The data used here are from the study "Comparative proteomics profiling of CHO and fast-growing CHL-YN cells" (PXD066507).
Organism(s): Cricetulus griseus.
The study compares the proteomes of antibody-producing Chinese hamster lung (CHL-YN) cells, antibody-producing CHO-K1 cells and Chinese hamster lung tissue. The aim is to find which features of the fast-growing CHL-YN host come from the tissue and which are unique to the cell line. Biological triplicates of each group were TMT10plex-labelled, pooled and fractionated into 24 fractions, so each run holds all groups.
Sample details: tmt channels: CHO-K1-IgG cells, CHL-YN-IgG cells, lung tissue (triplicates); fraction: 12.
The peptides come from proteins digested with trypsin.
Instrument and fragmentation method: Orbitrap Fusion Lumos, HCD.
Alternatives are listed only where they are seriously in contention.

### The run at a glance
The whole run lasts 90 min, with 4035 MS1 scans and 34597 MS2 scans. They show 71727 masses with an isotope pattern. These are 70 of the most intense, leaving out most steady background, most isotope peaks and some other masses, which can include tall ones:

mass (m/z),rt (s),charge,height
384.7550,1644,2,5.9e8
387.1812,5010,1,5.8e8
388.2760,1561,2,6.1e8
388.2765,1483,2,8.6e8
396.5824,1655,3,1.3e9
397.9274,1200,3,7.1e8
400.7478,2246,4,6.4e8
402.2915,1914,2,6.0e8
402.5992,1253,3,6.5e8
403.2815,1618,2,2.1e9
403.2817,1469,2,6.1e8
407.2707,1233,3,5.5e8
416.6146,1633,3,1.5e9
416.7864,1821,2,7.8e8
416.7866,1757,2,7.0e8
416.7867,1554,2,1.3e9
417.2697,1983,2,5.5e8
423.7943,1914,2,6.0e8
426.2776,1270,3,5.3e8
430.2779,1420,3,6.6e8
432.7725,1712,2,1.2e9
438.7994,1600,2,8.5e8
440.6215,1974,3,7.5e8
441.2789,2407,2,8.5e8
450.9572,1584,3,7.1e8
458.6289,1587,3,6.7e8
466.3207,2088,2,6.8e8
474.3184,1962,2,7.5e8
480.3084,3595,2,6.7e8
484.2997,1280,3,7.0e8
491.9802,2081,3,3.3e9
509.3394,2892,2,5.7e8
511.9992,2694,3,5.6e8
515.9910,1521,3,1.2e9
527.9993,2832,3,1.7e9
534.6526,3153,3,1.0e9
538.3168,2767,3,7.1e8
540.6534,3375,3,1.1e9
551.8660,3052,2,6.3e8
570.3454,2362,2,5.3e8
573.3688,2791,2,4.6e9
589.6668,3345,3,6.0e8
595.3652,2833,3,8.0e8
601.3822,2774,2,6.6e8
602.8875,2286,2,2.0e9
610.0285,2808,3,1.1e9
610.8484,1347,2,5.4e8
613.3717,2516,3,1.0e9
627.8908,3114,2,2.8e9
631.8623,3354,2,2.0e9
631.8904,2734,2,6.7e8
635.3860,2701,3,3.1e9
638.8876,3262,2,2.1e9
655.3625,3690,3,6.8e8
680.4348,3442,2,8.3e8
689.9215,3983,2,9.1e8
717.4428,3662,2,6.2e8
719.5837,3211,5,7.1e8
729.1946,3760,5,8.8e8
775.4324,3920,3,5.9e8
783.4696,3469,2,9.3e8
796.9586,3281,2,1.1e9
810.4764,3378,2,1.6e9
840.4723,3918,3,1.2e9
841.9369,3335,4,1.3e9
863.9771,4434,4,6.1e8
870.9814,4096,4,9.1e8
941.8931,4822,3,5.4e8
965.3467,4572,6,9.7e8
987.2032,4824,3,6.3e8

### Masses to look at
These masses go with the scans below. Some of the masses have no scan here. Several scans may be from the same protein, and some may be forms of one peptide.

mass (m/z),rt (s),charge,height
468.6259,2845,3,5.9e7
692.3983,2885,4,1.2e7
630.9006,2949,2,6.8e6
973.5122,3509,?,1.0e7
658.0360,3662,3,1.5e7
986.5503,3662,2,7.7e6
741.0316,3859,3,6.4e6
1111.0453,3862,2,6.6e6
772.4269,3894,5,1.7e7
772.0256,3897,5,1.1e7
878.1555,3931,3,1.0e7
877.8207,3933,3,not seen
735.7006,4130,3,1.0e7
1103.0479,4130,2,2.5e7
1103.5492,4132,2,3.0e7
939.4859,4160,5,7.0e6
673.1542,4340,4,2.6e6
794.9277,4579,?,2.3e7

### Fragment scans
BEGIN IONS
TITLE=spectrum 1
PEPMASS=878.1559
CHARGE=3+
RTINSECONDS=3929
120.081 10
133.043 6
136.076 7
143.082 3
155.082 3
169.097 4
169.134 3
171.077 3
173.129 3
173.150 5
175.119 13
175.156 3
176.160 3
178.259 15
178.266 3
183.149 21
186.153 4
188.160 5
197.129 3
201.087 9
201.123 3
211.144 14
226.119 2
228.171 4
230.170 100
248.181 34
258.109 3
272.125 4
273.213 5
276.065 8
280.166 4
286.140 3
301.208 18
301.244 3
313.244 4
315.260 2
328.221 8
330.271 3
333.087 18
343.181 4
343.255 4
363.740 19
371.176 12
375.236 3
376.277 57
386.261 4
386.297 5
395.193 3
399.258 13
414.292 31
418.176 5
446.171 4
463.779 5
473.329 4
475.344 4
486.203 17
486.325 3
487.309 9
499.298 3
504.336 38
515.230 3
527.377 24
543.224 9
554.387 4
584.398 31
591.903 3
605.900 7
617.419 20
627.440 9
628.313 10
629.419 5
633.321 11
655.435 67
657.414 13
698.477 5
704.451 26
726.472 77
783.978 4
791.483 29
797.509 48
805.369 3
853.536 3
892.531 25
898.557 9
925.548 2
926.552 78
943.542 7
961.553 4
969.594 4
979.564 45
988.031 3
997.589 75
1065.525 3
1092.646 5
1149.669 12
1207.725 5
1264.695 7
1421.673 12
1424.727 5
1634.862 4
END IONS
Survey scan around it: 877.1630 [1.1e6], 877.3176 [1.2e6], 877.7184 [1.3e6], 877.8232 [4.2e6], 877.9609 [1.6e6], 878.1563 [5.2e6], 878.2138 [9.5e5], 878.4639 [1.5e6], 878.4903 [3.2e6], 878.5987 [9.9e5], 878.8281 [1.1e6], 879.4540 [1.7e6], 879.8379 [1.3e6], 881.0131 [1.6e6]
Matches:
1. (tmt)-AILGAAAEAPLC(cam)DGLSTSSLQK(tmt) at M+1 (99%)
From: Liprin-beta-1 isoform X1 (Ppfibp1, A0A9J7H8G1)
Fragment ions: 133.043: imm C(cam), 143.082: internal AA, 169.097: internal AP, 173.129: internal LS-CO, 183.149: internal PL-CO, 201.087: internal AE, 201.123: internal LS, 211.144: internal PL, 230.170: whole tag, 272.125: internal AAE, 273.213: a1, 276.065: internal C(cam)D, 286.140: internal DGL, 301.208: b1, 333.087: internal C(cam)DG, 371.176: internal PLC(cam), 376.277: y1, 386.297: a2, 414.292: b2, 446.171: internal LC(cam)DG, 486.203: internal PLC(cam)D, 486.325: y2-H2O, 487.309: y2-NH3, 504.336: y2, 527.377: b3, 543.224: internal PLC(cam)DG, 584.398: b4, 617.419: y3, 627.440: a5, 655.435: b5, 698.477: a6, 704.451: y4, 726.472: b6, 791.483: y5, 797.509: b7, 892.531: y6, 898.557: a8, 926.552: b8, 961.553: y7-H2O, 969.594: a9, 979.564: y7, 997.589: b9, 1092.646: y8, 1149.669: y9, 1207.725: b11, 1264.695: y10, 1424.727: y11, 1634.862: y13

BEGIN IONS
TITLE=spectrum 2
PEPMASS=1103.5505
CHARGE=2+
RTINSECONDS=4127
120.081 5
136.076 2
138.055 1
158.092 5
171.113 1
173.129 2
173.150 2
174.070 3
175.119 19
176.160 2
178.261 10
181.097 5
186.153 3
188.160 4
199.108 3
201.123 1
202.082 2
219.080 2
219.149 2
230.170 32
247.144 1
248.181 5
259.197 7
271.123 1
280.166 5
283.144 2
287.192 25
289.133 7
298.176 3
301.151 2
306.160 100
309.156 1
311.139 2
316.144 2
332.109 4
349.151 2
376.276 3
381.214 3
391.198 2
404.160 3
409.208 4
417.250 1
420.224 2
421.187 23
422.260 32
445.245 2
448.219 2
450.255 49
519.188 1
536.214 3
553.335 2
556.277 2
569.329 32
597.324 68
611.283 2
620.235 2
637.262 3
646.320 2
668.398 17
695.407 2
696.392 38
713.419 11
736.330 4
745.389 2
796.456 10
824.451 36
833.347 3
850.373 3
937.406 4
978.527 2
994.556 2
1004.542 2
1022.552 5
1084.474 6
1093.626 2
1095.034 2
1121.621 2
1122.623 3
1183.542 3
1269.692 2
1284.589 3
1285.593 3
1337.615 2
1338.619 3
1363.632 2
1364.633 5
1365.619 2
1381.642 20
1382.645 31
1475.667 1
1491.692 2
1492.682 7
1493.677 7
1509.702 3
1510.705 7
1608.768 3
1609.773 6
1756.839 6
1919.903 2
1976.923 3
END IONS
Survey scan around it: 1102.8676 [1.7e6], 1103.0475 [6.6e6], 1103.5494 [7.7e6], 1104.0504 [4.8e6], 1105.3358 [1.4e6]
Matches:
1. (tmt)-GYFVQPTVFSNVTDDMR at M+1 (99%)
From: aldehyde dehydrogenase (NAD(+)) (LOC100768654, A0A9J7FNL7)
Fragment ions: 120.081: imm F, 136.076: imm Y, 158.092: y1-NH3, 171.113: internal PT-CO, 173.129: internal TV-CO, 175.119: y1, 181.097: internal PT-H2O, 199.108: internal PT, 201.123: internal TV, 202.082: internal SN, 219.149: internal FV-CO, 230.170: whole tag, 247.144: internal FV, 259.197: a1, 280.166: internal PTV-H2O, 283.144: internal YF-CO, 287.192: b1, 289.133: y2-NH3, 298.176: internal PTV, 301.151: internal SNV, 306.160: y2, 311.139: internal YF, 332.109: internal TDD, 349.151: internal FSN, 404.160: y3-NH3, 421.187: y3, 422.260: a2, 445.245: internal PTVF, 448.219: internal VFSN, 450.255: b2, 519.188: y4-NH3, 536.214: y4, 569.329: a3, 597.324: b3, 620.235: y5-NH3, 637.262: y5, 646.320: internal PTVFSN, 668.398: a4, 696.392: b4, 736.330: y6, 796.456: a5, 824.451: b5, 833.347: y7-NH3, 850.373: y7, 937.406: y8, 994.556: a7, 1004.542: b7-H2O, 1022.552: b7, 1084.474: y9, 1093.626: a8, 1121.621: b8, 1122.623: b8 M+1, 1183.542: y10, 1284.589: y11, 1285.593: y11 M+1, 1363.632: y12-H2O, 1364.633: y12-H2O M+1, 1381.642: y12, 1382.645: y12 M+1, 1491.692: y13-H2O, 1492.682: y13-NH3, 1493.677: y13-NH3 M+1, 1509.702: y13, 1510.705: y13 M+1, 1608.768: y14, 1609.773: y14 M+1

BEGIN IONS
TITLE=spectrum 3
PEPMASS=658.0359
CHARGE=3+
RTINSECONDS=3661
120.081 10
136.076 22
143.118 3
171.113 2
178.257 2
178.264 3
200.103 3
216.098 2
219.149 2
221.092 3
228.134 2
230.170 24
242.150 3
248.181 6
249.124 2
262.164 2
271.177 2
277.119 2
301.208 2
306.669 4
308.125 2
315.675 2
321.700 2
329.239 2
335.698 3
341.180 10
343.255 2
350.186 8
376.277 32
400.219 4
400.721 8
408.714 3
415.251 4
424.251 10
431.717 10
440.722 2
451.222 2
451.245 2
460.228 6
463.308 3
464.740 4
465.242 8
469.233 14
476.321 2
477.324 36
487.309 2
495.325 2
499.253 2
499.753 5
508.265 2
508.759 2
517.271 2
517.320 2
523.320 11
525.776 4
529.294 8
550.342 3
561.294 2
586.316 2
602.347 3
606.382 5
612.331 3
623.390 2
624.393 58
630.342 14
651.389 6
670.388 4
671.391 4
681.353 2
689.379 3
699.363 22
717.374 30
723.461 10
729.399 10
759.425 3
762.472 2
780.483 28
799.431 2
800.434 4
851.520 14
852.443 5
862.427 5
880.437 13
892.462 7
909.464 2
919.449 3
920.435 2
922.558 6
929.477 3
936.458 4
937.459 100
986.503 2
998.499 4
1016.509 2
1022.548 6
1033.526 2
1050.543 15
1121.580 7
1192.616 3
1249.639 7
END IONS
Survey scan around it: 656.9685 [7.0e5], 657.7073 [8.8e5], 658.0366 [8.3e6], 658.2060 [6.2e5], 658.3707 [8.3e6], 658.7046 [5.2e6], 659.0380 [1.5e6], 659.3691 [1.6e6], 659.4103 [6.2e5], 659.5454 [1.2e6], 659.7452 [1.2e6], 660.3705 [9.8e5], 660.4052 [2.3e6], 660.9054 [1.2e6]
Matches:
1. (tmt)-ANNTSYGLAAGVFTK(tmt) (99%)
From: aldehyde dehydrogenase (NAD(+)) (LOC100768654, A0A9J7FNL7)
Fragment ions: 120.081: imm F, 136.076: imm Y, 143.118: internal GL-CO, 171.113: internal GL, 200.103: internal AAG, 216.098: internal NT, 221.092: internal YG, 228.134: internal AGV, 230.170: whole tag, 242.150: internal GLA, 249.124: internal FT, 301.208: b1, 308.125: internal SYG, 376.277: y1, 415.251: b2, 477.324: y2, 529.294: b3, 602.347: a4, 606.382: y3-H2O, 612.331: b4-H2O, 624.393: y3, 630.342: b4, 689.379: a5, 699.363: b5-H2O, 717.374: b5, 723.461: y4, 762.472: y5-H2O, 780.483: y5, 851.520: y6, 852.443: a6, 862.427: b6-H2O, 880.437: b6, 909.464: a7, 919.449: b7-H2O, 920.435: b7-NH3, 922.558: y7, 937.459: b7, 1022.548: a8, 1033.526: b8-NH3, 1050.543: b8, 1121.580: b9, 1192.616: b10, 1249.639: b11

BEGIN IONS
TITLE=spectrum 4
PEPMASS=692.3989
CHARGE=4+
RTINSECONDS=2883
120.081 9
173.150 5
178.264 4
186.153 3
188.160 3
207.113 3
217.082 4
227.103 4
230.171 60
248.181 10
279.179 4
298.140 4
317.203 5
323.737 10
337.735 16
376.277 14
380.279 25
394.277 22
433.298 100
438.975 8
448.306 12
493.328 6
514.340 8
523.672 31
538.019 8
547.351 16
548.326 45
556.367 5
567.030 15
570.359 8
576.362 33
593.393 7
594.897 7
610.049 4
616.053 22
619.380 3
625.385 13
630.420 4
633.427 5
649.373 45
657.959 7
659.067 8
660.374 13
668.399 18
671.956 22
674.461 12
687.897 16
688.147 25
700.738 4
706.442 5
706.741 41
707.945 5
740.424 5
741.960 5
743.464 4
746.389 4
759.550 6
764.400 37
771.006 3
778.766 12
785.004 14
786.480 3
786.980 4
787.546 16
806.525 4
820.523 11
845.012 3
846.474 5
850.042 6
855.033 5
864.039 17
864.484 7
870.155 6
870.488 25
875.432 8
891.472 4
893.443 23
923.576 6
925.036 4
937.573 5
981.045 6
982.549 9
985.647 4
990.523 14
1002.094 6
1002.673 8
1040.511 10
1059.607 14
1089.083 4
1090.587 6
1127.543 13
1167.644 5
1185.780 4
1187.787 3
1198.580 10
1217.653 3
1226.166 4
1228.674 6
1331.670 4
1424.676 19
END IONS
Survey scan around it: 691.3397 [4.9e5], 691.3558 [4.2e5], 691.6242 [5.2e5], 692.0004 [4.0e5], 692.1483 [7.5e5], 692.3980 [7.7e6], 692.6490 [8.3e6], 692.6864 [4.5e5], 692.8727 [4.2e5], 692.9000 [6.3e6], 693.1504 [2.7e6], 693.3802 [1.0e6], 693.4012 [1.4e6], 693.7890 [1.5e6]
Matches:
1. (tmt)-SK(tmt)LPTK(tmt)PEASFEDTDGK(tmt) (99%)
From: Liprin-beta-1 isoform X1 (Ppfibp1, A0A9J7H8G1)
Fragment ions: 120.081: imm F, 217.082: internal DT, 227.103: internal PE, 230.171: whole tag, 298.140: internal PEA, 317.203: b1, 337.735: b2++, 376.277: y1, 394.277: b3++, 433.298: y2, 448.306: b6+++, 493.328: b5++, 523.672: b8+++, 547.351: b9+++, 548.326: y3, 556.367: internal PTK(tmt), 576.362: b10+++, 625.385: b11+++, 649.373: y4, 668.399: b12+++, 671.956: b6++, 674.461: b2, 687.897: precursor-H2O++++, 688.147: precursor-NH3++++, 706.741: b13+++, 740.424: b14+++, 746.389: y5-H2O, 759.550: a3, 764.400: y5, 778.766: b15+++, 785.004: b8++, 787.546: b3, 820.523: b9++, 855.033: b10-H2O++, 864.039: b10++, 875.432: y6-H2O, 891.472: y12++, 893.443: y6, 937.573: b11++, 985.647: b5, 990.523: y14++, 1002.094: b12++, 1040.511: y7, 1059.607: b13++, 1127.543: y8, 1167.644: b15++, 1198.580: y9, 1424.676: y11

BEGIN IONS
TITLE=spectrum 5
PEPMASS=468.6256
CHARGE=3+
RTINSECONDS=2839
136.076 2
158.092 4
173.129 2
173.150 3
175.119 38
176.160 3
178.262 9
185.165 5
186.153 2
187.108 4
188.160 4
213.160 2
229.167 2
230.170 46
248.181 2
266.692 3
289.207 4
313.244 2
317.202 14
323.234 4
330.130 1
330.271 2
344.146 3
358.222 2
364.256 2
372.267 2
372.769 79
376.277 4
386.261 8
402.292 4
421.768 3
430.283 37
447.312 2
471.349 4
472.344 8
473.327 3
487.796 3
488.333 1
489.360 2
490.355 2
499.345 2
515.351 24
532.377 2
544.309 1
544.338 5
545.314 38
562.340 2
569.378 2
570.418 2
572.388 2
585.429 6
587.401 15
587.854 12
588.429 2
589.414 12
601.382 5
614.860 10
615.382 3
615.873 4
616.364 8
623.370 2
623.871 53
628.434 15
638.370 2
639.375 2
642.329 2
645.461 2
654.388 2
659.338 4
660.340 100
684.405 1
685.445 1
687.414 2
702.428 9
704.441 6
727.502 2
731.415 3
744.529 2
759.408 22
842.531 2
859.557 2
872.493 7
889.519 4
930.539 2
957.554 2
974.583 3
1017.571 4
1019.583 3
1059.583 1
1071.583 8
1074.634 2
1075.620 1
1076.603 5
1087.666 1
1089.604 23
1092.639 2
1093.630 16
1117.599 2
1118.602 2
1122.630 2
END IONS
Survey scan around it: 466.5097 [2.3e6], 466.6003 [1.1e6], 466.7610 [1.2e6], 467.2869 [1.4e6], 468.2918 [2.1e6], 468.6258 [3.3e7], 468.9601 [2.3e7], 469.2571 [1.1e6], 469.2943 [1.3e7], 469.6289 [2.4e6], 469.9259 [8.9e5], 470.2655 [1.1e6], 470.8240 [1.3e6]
Matches:
1. (tmt)-SLDDVIK(tmt)R (50%)
2. (tmt)-SIDDVIK(tmt)R (50%)
Mass alone cannot separate the I and L versions.
From: aldehyde dehydrogenase (NAD(+)) (LOC100768654, A0A9J7FNL7)
Fragment ions (first sequence): 158.092: y1-NH3, 175.119: y1, 185.165: internal VI-CO, 213.160: internal VI, 230.170: whole tag, 266.692: y2++, 289.207: a1, 317.202: b1, 323.234: y3++, 330.130: internal DDV, 344.146: internal LDD, 364.256: y4-NH3++, 372.769: y4++, 402.292: a2, 421.768: y5-NH3++, 430.283: b2, 471.349: internal IK(tmt), 487.796: y6++, 515.351: y2-NH3, 532.377: y2, 544.338: y7++, 545.314: b3, 570.418: internal VIK(tmt), 615.382: b7++, 628.434: y3-NH3, 642.329: b4-H2O, 645.461: y3, 660.340: b4, 685.445: internal DVIK(tmt), 727.502: y4-NH3, 731.415: a5, 744.529: y4, 759.408: b5, 842.531: y5-NH3, 859.557: y5, 872.493: b6, 957.554: y6-NH3, 974.583: y6, 1087.666: y7

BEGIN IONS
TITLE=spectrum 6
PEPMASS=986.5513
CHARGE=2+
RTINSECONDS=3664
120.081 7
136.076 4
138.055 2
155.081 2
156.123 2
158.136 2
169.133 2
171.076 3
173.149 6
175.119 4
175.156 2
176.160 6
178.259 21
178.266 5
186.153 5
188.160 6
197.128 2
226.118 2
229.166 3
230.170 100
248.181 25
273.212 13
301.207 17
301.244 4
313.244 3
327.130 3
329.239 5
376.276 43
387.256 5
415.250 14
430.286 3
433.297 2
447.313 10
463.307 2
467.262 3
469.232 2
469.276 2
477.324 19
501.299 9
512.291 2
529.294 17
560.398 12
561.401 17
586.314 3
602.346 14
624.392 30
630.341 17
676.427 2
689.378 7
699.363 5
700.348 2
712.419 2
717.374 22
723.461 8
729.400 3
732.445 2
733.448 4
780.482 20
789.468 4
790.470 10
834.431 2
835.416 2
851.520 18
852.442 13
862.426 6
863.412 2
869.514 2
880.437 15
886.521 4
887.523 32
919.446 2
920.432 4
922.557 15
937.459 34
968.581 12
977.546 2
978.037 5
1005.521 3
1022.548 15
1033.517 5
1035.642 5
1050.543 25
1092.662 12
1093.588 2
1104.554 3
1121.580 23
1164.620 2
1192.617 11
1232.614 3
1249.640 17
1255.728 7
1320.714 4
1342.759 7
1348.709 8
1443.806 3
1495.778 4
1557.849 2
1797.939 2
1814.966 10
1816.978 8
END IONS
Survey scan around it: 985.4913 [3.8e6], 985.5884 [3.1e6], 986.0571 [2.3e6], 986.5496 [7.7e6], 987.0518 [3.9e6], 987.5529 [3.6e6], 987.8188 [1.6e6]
Same neutral mass as scan 3, in a different charge state and at about the same time. Shared peaks include that scan's b11, y1, y2, y3, y4, y5, y6 and y7.
Matches:
1. (tmt)-ANNTSYGLAAGVFTK(tmt) (99%)
From: aldehyde dehydrogenase (NAD(+)) (LOC100768654, A0A9J7FNL7)
Fragment ions: 120.081: imm F, 136.076: imm Y, 230.170: whole tag, 273.212: a1, 301.207: b1, 376.276: y1, 387.256: a2, 415.250: b2, 477.324: y2, 501.299: a3, 529.294: b3, 602.346: a4, 624.392: y3, 630.341: b4, 689.378: a5, 699.363: b5-H2O, 700.348: b5-NH3, 717.374: b5, 723.461: y4, 780.482: y5, 851.520: y6, 852.442: a6, 862.426: b6-H2O, 863.412: b6-NH3, 880.437: b6, 919.446: b7-H2O, 920.432: b7-NH3, 922.557: y7, 937.459: b7, 977.546: precursor-H2O++, 978.037: precursor-NH3++, 1022.548: a8, 1033.517: b8-NH3, 1035.642: y8, 1050.543: b8, 1092.662: y9, 1093.588: a9, 1104.554: b9-NH3, 1121.580: b9, 1164.620: a10, 1192.617: b10, 1232.614: b11-NH3, 1249.640: b11, 1255.728: y10, 1320.714: a12, 1342.759: y11, 1348.709: b12, 1443.806: y12, 1495.778: b13, 1557.849: y13

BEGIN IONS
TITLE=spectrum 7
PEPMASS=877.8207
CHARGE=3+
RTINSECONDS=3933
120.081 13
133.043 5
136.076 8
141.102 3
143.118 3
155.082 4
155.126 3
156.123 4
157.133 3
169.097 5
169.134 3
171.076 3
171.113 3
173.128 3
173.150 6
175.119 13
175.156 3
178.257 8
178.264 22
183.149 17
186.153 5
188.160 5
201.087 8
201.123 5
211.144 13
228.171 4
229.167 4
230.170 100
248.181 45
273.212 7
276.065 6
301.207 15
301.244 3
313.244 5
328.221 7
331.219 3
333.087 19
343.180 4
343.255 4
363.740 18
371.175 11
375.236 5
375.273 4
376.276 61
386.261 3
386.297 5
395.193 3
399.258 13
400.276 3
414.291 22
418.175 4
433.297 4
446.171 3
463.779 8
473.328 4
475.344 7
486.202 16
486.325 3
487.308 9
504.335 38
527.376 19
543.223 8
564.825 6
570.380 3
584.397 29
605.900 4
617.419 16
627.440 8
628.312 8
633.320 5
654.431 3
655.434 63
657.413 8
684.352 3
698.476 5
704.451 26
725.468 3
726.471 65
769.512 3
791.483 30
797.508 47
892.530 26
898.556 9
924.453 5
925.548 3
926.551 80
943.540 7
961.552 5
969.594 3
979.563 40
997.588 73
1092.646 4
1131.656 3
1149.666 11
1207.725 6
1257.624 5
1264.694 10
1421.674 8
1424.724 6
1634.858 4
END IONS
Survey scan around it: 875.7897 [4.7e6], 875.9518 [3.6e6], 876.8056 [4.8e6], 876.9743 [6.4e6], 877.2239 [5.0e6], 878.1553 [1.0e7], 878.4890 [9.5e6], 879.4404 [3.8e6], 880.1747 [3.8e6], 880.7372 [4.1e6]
Matches:
1. (tmt)-AILGAAAEAPLC(cam)DGLSTSSLQK(tmt) (99%)
From: Liprin-beta-1 isoform X1 (Ppfibp1, A0A9J7H8G1)
Fragment ions: 133.043: imm C(cam), 141.102: internal AP-CO, 143.118: internal LG-CO, 169.097: internal AP, 171.113: internal LG, 173.128: internal LS-CO, 183.149: internal PL-CO, 201.087: internal AE, 201.123: internal LS, 211.144: internal PL, 230.170: whole tag, 273.212: a1, 276.065: internal C(cam)D, 301.207: b1, 333.087: internal C(cam)DG, 371.175: internal PLC(cam), 376.276: y1, 386.297: a2, 414.291: b2, 446.171: internal LC(cam)DG, 486.202: internal PLC(cam)D, 486.325: y2-H2O, 487.308: y2-NH3, 504.335: y2, 527.376: b3, 543.223: internal PLC(cam)DG, 584.397: b4, 617.419: y3, 627.440: a5, 655.434: b5, 698.476: a6, 704.451: y4, 726.471: b6, 769.512: a7, 791.483: y5, 797.508: b7, 892.530: y6, 898.556: a8, 926.551: b8, 961.552: y7-H2O, 969.594: a9, 979.563: y7, 997.588: b9, 1092.646: y8, 1131.656: y9-H2O, 1149.666: y9, 1207.725: b11, 1264.694: y10, 1424.724: y11, 1634.858: y13

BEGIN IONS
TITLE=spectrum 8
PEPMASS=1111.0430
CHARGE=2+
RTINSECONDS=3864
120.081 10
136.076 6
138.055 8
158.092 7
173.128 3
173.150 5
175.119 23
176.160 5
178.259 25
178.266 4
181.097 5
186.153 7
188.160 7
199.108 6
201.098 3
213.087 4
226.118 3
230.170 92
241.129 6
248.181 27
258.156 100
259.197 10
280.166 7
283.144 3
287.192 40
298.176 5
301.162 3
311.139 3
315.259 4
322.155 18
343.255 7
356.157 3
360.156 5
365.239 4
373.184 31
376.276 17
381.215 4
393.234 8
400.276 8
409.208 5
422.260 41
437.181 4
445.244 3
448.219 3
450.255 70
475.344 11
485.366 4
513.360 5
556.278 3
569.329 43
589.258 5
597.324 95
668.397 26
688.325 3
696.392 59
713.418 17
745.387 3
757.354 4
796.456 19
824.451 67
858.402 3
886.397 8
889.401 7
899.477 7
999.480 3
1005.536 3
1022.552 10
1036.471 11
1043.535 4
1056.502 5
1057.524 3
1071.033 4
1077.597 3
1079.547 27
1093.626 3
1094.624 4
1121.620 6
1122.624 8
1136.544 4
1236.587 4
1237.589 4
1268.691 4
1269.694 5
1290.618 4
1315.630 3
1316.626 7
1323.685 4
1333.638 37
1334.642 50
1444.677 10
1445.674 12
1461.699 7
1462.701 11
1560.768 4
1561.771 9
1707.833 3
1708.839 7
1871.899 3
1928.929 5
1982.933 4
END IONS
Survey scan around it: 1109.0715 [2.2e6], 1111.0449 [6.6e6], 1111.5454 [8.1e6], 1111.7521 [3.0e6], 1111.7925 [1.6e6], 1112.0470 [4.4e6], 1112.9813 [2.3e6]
Matches:
1. (tmt)-GYFVQPTVFSNVTDDM(ox)R (99%)
From: aldehyde dehydrogenase (NAD(+)) (LOC100768654, A0A9J7FNL7)
Fragment ions: 120.081: imm F, 136.076: imm Y, 158.092: y1-NH3, 175.119: y1, 230.170: whole tag, 258.156: y2-CH4SO, 259.197: a1, 280.166: internal PTV-H2O, 287.192: b1, 298.176: internal PTV, 322.155: y2, 373.184: y3-CH4SO, 422.260: a2, 437.181: y3, 445.244: internal PTVF, 448.219: internal VFSN, 450.255: b2, 569.329: a3, 589.258: y5-CH4SO, 597.324: b3, 668.397: a4, 688.325: y6-CH4SO, 696.392: b4, 796.456: a5, 824.451: b5, 889.401: y8-CH4SO, 1022.552: b7, 1036.471: y9-CH4SO, 1093.626: a8, 1094.624: a8 M+1, 1121.620: b8, 1122.624: b8 M+1, 1236.587: y11-CH4SO, 1237.589: y11-CH4SO M+1, 1268.691: b9, 1269.694: b9 M+1, 1333.638: y12-CH4SO, 1334.642: y12-CH4SO M+1, 1461.699: y13-CH4SO, 1462.701: y13-CH4SO M+1, 1560.768: y14-CH4SO, 1707.833: y15-CH4SO, 1708.839: y15-CH4SO M+1

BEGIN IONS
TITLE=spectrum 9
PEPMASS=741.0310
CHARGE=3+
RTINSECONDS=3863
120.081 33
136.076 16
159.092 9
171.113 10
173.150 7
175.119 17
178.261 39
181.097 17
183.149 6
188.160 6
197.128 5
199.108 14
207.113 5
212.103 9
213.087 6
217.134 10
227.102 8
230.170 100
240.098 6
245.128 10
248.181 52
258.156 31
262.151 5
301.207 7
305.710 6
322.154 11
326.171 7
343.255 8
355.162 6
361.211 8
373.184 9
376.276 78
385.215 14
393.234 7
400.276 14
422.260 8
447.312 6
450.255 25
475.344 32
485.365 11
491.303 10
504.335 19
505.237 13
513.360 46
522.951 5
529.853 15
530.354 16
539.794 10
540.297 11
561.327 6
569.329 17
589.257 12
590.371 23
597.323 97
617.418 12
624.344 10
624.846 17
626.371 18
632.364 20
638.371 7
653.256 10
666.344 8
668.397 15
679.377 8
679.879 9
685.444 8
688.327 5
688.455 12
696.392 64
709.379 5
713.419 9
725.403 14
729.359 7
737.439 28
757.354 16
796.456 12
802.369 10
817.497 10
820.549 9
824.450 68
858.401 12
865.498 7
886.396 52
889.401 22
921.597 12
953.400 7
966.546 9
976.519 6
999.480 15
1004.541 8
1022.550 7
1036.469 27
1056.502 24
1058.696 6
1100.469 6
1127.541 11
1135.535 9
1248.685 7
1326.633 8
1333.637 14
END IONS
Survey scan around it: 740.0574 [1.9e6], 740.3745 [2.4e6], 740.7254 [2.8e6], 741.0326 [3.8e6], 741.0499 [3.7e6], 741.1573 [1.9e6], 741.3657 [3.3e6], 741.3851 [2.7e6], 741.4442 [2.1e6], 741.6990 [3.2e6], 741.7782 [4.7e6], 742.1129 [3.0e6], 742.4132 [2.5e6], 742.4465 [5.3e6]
Same neutral mass as scan 8, at another charge and at about the same time. Shared peaks include scan 8's b2, b3, b4, b5, b7, y1 and y2.
Matches:
1. (tmt)-GYFVQPTVFSNVTDDM(ox)R (99%)
From: aldehyde dehydrogenase (NAD(+)) (LOC100768654, A0A9J7FNL7)
Fragment ions: 120.081: imm F, 136.076: imm Y, 175.119: y1, 230.170: whole tag, 258.156: y2-CH4SO, 322.154: y2, 373.184: y3-CH4SO, 422.260: a2, 450.255: b2, 569.329: a3, 589.257: y5-CH4SO, 597.323: b3, 653.256: y5, 668.397: a4, 688.327: y6-CH4SO, 696.392: b4, 796.456: a5, 802.369: y7-CH4SO, 824.450: b5, 889.401: y8-CH4SO, 953.400: y8, 1004.541: b7-H2O, 1022.550: b7, 1036.469: y9-CH4SO, 1100.469: y9, 1135.535: y10-CH4SO, 1333.637: y12-CH4SO

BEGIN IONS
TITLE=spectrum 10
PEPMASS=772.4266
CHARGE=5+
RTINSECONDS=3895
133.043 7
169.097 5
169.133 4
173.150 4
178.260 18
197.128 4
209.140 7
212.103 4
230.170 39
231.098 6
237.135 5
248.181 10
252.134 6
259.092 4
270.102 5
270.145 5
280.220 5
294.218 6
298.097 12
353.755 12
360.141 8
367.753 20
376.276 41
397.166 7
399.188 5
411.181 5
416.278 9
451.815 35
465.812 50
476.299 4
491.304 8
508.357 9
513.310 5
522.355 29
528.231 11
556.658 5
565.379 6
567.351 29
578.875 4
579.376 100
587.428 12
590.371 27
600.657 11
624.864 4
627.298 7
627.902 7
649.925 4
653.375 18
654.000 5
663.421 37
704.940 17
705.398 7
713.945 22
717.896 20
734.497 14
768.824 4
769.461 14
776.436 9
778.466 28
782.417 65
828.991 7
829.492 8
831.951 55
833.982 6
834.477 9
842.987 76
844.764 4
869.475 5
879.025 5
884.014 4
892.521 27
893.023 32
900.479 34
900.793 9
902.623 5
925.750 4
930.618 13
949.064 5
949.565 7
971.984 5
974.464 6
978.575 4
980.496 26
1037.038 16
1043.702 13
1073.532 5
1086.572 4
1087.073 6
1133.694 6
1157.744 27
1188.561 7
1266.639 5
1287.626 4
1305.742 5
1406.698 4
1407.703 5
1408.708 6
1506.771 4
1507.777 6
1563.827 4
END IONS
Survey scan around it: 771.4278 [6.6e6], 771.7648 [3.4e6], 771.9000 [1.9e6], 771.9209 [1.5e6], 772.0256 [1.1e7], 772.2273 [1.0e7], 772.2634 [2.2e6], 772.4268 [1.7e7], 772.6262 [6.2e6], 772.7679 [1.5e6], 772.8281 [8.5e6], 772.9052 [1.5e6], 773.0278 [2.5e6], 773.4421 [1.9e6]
Matches:
1. (tmt)-K(tmt)FPVINPATEEVIC(cam)HVEEGDK(tmt)ADVDK(tmt) at M+2 (99%)
From: aldehyde dehydrogenase (NAD(+)) (LOC100768654, A0A9J7FNL7)
Fragment ions: 133.043: imm C(cam), 169.097: internal PA, 169.133: internal PV-CO, 197.128: internal PV, 209.140: internal HV-CO, 212.103: internal NP, 230.170: whole tag, 231.098: internal TE, 237.135: internal HV, 252.134: internal PAT-H2O, 259.092: internal EE, 270.102: internal C(cam)H-CO, 270.145: internal PAT, 294.218: b1++, 298.097: internal C(cam)H, 360.141: internal TEE, 367.753: b2++, 376.276: y1, 397.166: internal C(cam)HV, 399.188: internal PATE, 411.181: internal IC(cam)H, 416.278: b3++, 465.812: b4++, 491.304: y2, 522.355: b5++, 528.231: internal PATEE, 567.351: y6++, 579.376: b6++, 587.428: b1, 590.371: y3, 600.657: y12+++, 624.864: y7++, 627.298: internal PATEEV, 627.902: b7++, 653.375: y8++, 654.000: y13+++, 663.421: b8++, 704.940: b9-H2O++, 705.398: y4, 713.945: b9++, 717.896: y9++, 734.497: b2, 769.461: b10-H2O++, 776.436: y5, 778.466: b10++, 782.417: y10++, 831.951: y11++, 833.982: b11-H2O++, 834.477: b11-NH3++, 842.987: b11++, 884.014: b12-NH3++, 892.521: b12++, 893.023: b12++ M+1, 900.479: y12++, 902.623: a4, 930.618: b4, 949.064: b13++, 949.565: b13++ M+1, 971.984: y13-NH3++, 980.496: y13++, 1037.038: y14++, 1043.702: b5, 1086.572: y15++, 1087.073: y15++ M+1, 1133.694: y6, 1157.744: b6, 1305.742: y8, 1563.827: y10

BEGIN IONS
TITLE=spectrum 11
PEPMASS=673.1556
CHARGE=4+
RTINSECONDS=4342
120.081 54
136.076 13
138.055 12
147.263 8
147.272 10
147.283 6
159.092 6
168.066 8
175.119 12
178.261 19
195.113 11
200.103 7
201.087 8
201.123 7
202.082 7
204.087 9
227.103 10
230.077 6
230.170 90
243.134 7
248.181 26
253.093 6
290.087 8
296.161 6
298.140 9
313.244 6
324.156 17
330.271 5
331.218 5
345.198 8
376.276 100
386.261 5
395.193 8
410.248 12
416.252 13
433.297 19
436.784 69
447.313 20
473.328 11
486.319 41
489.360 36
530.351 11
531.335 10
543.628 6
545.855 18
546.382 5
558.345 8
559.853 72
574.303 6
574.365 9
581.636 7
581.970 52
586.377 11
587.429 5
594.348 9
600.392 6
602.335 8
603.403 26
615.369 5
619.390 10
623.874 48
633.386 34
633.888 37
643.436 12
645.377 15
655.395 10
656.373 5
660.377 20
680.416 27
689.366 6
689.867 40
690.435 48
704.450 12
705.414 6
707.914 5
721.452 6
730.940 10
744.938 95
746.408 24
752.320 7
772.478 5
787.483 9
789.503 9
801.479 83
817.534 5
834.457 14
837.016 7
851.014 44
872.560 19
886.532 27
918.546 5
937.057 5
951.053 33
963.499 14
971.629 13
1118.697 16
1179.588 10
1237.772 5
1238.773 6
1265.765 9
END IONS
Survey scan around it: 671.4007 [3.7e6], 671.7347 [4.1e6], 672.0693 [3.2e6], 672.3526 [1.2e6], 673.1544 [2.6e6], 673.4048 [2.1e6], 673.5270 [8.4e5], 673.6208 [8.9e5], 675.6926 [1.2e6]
Matches:
1. (tmt)-TSLETQK(tmt)LELVAEVSNLK(tmt) (99%)
From: Liprin-beta-1 isoform X1 (Ppfibp1, A0A9J7H8G1)
Fragment ions: 230.170: whole tag, 331.218: b1, 376.276: y1, 489.360: y2, 531.335: b3, 586.377: y3-NH3, 600.392: internal K(tmt)LE, 603.403: y3, 623.874: b7++, 660.377: b4, 680.416: b8++, 690.435: y4, 744.938: b9++, 772.478: y5-NH3, 789.503: y5, 801.479: b10++, 851.014: b11++, 886.532: b12++, 918.546: y6, 951.053: b13++

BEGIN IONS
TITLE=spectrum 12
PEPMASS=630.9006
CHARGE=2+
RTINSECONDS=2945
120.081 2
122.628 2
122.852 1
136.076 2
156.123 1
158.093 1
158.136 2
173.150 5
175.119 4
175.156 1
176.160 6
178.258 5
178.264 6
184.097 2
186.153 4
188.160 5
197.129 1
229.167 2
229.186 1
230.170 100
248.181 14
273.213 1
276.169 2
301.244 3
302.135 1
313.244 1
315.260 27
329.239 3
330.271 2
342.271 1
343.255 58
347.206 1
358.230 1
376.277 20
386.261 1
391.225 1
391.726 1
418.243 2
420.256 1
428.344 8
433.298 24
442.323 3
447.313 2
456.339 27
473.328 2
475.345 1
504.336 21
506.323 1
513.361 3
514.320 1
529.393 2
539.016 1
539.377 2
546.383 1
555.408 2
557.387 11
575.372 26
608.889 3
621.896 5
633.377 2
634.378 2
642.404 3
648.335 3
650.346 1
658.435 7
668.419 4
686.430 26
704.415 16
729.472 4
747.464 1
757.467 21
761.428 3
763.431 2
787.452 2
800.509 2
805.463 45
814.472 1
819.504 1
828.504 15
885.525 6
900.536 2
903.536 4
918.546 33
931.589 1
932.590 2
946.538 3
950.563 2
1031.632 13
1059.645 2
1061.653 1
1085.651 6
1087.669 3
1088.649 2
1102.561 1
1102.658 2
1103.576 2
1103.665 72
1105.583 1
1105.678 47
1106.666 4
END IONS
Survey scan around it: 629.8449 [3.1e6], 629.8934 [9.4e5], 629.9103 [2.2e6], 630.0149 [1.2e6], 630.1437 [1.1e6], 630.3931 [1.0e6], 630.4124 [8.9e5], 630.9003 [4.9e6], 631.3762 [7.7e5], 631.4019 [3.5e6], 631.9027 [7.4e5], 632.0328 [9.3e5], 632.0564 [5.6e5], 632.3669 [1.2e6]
Matches:
1. (tmt)-LITEAAGK(tmt) (99%)
From: a variant or close relative of aldehyde dehydrogenase (NAD(+)) (LOC100768654, A0A9J7FNL7)
Fragment ions: 230.170: whole tag, 302.135: internal TEA, 315.260: a1, 343.255: b1, 376.277: y1, 428.344: a2, 433.298: y2, 456.339: b2, 504.336: y3, 529.393: a3, 539.377: b3-H2O, 557.387: b3, 575.372: y4, 621.896: precursor-H2O++, 658.435: a4, 668.419: b4-H2O, 686.430: b4, 704.415: y5, 729.472: a5, 757.467: b5, 787.452: y6-H2O, 800.509: a6, 805.463: y6, 828.504: b6, 885.525: b7, 900.536: y7-H2O, 918.546: y7

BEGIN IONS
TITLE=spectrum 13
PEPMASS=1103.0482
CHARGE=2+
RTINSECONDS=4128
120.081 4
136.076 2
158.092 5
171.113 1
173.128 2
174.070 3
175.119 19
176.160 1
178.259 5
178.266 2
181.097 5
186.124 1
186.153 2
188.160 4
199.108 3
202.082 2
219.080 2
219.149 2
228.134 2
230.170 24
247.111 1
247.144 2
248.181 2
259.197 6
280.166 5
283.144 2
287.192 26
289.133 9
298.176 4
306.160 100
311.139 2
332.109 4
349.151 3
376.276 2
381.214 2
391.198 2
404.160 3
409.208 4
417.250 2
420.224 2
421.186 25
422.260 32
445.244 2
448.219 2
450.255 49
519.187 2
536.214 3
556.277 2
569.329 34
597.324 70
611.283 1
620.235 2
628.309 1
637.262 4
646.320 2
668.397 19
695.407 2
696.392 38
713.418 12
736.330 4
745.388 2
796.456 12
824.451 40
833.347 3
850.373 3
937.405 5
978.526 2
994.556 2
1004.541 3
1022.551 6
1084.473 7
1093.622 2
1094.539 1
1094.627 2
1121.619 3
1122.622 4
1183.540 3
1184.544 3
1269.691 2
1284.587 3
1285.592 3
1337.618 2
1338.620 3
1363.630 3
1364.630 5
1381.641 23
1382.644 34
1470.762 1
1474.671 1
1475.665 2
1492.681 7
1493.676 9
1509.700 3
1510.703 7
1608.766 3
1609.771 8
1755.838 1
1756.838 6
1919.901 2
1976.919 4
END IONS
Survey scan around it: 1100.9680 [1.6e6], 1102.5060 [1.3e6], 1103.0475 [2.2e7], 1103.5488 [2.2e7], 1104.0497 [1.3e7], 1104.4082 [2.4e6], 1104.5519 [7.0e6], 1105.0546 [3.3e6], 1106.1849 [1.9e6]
Compared with scan 9, this peptide measures about 15.99 Da lighter. Recurring here: scan 9's b2, b3, b4, b5, b7 and y1. Shifted by that mass: that scan's y2 to 306.160, y5 to 637.262, y8 to 937.405, y9 to 1084.473.
Matches:
1. (tmt)-GYFVQPTVFSNVTDDMR (99%)
From: aldehyde dehydrogenase (NAD(+)) (LOC100768654, A0A9J7FNL7)
Fragment ions: 120.081: imm F, 136.076: imm Y, 158.092: y1-NH3, 171.113: internal PT-CO, 175.119: y1, 181.097: internal PT-H2O, 199.108: internal PT, 202.082: internal SN, 219.149: internal FV-CO, 228.134: internal VQ, 230.170: whole tag, 247.144: internal FV, 259.197: a1, 280.166: internal PTV-H2O, 283.144: internal YF-CO, 287.192: b1, 289.133: y2-NH3, 298.176: internal PTV, 306.160: y2, 311.139: internal YF, 332.109: internal TDD, 349.151: internal FSN, 404.160: y3-NH3, 421.186: y3, 422.260: a2, 445.244: internal PTVF, 448.219: internal VFSN, 450.255: b2, 519.187: y4-NH3, 536.214: y4, 569.329: a3, 597.324: b3, 620.235: y5-NH3, 637.262: y5, 646.320: internal PTVFSN, 668.397: a4, 696.392: b4, 736.330: y6, 796.456: a5, 824.451: b5, 833.347: y7-NH3, 850.373: y7, 937.405: y8, 994.556: a7, 1004.541: b7-H2O, 1022.551: b7, 1084.473: y9, 1093.622: a8, 1094.539: precursor-NH3++, 1094.627: a8 M+1, 1121.619: b8, 1122.622: b8 M+1, 1183.540: y10, 1184.544: y10 M+1, 1284.587: y11, 1285.592: y11 M+1, 1363.630: y12-H2O, 1381.641: y12, 1382.644: y12 M+1, 1492.681: y13-NH3, 1493.676: y13-NH3 M+1, 1509.700: y13, 1608.766: y14, 1755.838: y15

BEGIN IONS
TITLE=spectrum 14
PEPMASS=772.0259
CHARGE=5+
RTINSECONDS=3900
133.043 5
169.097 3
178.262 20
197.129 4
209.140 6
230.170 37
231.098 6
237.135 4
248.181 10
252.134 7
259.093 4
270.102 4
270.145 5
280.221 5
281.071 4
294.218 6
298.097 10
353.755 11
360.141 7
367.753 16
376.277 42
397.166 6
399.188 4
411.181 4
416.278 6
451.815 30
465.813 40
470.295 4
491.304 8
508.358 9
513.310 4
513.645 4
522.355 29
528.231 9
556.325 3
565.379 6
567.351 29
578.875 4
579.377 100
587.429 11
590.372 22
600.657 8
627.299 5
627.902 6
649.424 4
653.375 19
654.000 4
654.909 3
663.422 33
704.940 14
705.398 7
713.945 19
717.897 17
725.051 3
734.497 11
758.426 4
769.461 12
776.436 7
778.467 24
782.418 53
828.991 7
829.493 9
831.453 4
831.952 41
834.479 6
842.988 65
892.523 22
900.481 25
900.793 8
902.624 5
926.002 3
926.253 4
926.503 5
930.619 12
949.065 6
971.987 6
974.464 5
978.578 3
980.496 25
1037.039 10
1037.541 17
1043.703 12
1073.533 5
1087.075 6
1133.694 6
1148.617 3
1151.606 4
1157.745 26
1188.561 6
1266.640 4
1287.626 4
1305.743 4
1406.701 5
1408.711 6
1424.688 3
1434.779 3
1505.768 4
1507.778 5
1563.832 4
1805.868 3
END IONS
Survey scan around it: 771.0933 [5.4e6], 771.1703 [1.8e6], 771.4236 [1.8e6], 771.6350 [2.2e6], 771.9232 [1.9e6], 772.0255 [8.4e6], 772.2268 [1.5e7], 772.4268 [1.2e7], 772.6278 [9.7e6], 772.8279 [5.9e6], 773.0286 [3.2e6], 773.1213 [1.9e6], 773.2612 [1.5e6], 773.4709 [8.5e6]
Matches:
1. (tmt)-K(tmt)FPVINPATEEVIC(cam)HVEEGDK(tmt)ADVDK(tmt) (99%)
From: aldehyde dehydrogenase (NAD(+)) (LOC100768654, A0A9J7FNL7)
Fragment ions: 133.043: imm C(cam), 169.097: internal PA, 197.129: internal PV, 209.140: internal HV-CO, 230.170: whole tag, 231.098: internal TE, 237.135: internal HV, 252.134: internal PAT-H2O, 259.093: internal EE, 270.102: internal C(cam)H-CO, 270.145: internal PAT, 294.218: b1++, 298.097: internal C(cam)H, 360.141: internal TEE, 367.753: b2++, 376.277: y1, 397.166: internal C(cam)HV, 399.188: internal PATE, 411.181: internal IC(cam)H, 416.278: b3++, 465.813: b4++, 491.304: y2, 522.355: b5++, 528.231: internal PATEE, 567.351: y6++, 579.377: b6++, 587.429: b1, 590.372: y3, 600.657: y12+++, 627.299: internal PATEEV, 627.902: b7++, 653.375: y8++, 654.000: y13+++, 654.909: b8-NH3++, 663.422: b8++, 704.940: b9-H2O++, 705.398: y4, 713.945: b9++, 717.897: y9++, 734.497: b2, 758.426: y5-H2O, 769.461: b10-H2O++, 776.436: y5, 778.467: b10++, 782.418: y10++, 831.952: y11++, 834.479: b11-NH3++, 842.988: b11++, 892.523: b12++, 900.481: y12++, 902.624: a4, 930.619: b4, 949.065: b13++, 971.987: y13-NH3++, 980.496: y13++, 1037.039: y14++, 1037.541: y14++ M+1, 1043.703: b5, 1133.694: y6, 1157.745: b6, 1305.743: y8, 1434.779: y9, 1563.832: y10

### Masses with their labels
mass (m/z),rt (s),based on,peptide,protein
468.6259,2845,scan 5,(tmt)-SLDDVIK(tmt)R (I or L uncertain),aldehyde dehydrogenase (NAD(+)) (A0A9J7FNL7)
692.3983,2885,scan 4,(tmt)-SK(tmt)LPTK(tmt)PEASFEDTDGK(tmt),Ppfibp1
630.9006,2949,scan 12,(tmt)-LITEAAGK(tmt),a variant or close relative of aldehyde dehydrogenase (NAD(+)) (A0A9J7FNL7)
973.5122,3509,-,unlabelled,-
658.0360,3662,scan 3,(tmt)-ANNTSYGLAAGVFTK(tmt),aldehyde dehydrogenase (NAD(+)) (A0A9J7FNL7)
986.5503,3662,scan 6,(tmt)-ANNTSYGLAAGVFTK(tmt),aldehyde dehydrogenase (NAD(+)) (A0A9J7FNL7)
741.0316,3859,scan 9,(tmt)-GYFVQPTVFSNVTDDM(ox)R,aldehyde dehydrogenase (NAD(+)) (A0A9J7FNL7)
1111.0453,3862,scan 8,(tmt)-GYFVQPTVFSNVTDDM(ox)R,aldehyde dehydrogenase (NAD(+)) (A0A9J7FNL7)
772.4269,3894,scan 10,(tmt)-K(tmt)FPVINPATEEVIC(cam)HVEEGDK(tmt)ADVDK(tmt) at M+2,aldehyde dehydrogenase (NAD(+)) (A0A9J7FNL7)
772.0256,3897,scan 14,(tmt)-K(tmt)FPVINPATEEVIC(cam)HVEEGDK(tmt)ADVDK(tmt),aldehyde dehydrogenase (NAD(+)) (A0A9J7FNL7)
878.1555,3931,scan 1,(tmt)-AILGAAAEAPLC(cam)DGLSTSSLQK(tmt) at M+1,Ppfibp1
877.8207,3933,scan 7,(tmt)-AILGAAAEAPLC(cam)DGLSTSSLQK(tmt),Ppfibp1
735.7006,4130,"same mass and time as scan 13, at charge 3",(tmt)-GYFVQPTVFSNVTDDMR,aldehyde dehydrogenase (NAD(+)) (A0A9J7FNL7)
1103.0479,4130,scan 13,(tmt)-GYFVQPTVFSNVTDDMR,aldehyde dehydrogenase (NAD(+)) (A0A9J7FNL7)
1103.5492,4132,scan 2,(tmt)-GYFVQPTVFSNVTDDMR at M+1,aldehyde dehydrogenase (NAD(+)) (A0A9J7FNL7)
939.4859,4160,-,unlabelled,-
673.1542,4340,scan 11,(tmt)-TSLETQK(tmt)LELVAEVSNLK(tmt),Ppfibp1
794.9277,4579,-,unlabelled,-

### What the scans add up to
- Scans 1, 4, 7 and 11: 3 peptides of Liprin-beta-1 isoform X1 (Ppfibp1, A0A9J7H8G1). These scans cover residues 163-180 and 400-438 of its 997 residues.
- Scans 2, 3, 5, 6, 8, 9, 10, 12, 13 and 14: 5 peptides of aldehyde dehydrogenase (NAD(+)) (LOC100768654, A0A9J7FNL7) or of its close relatives.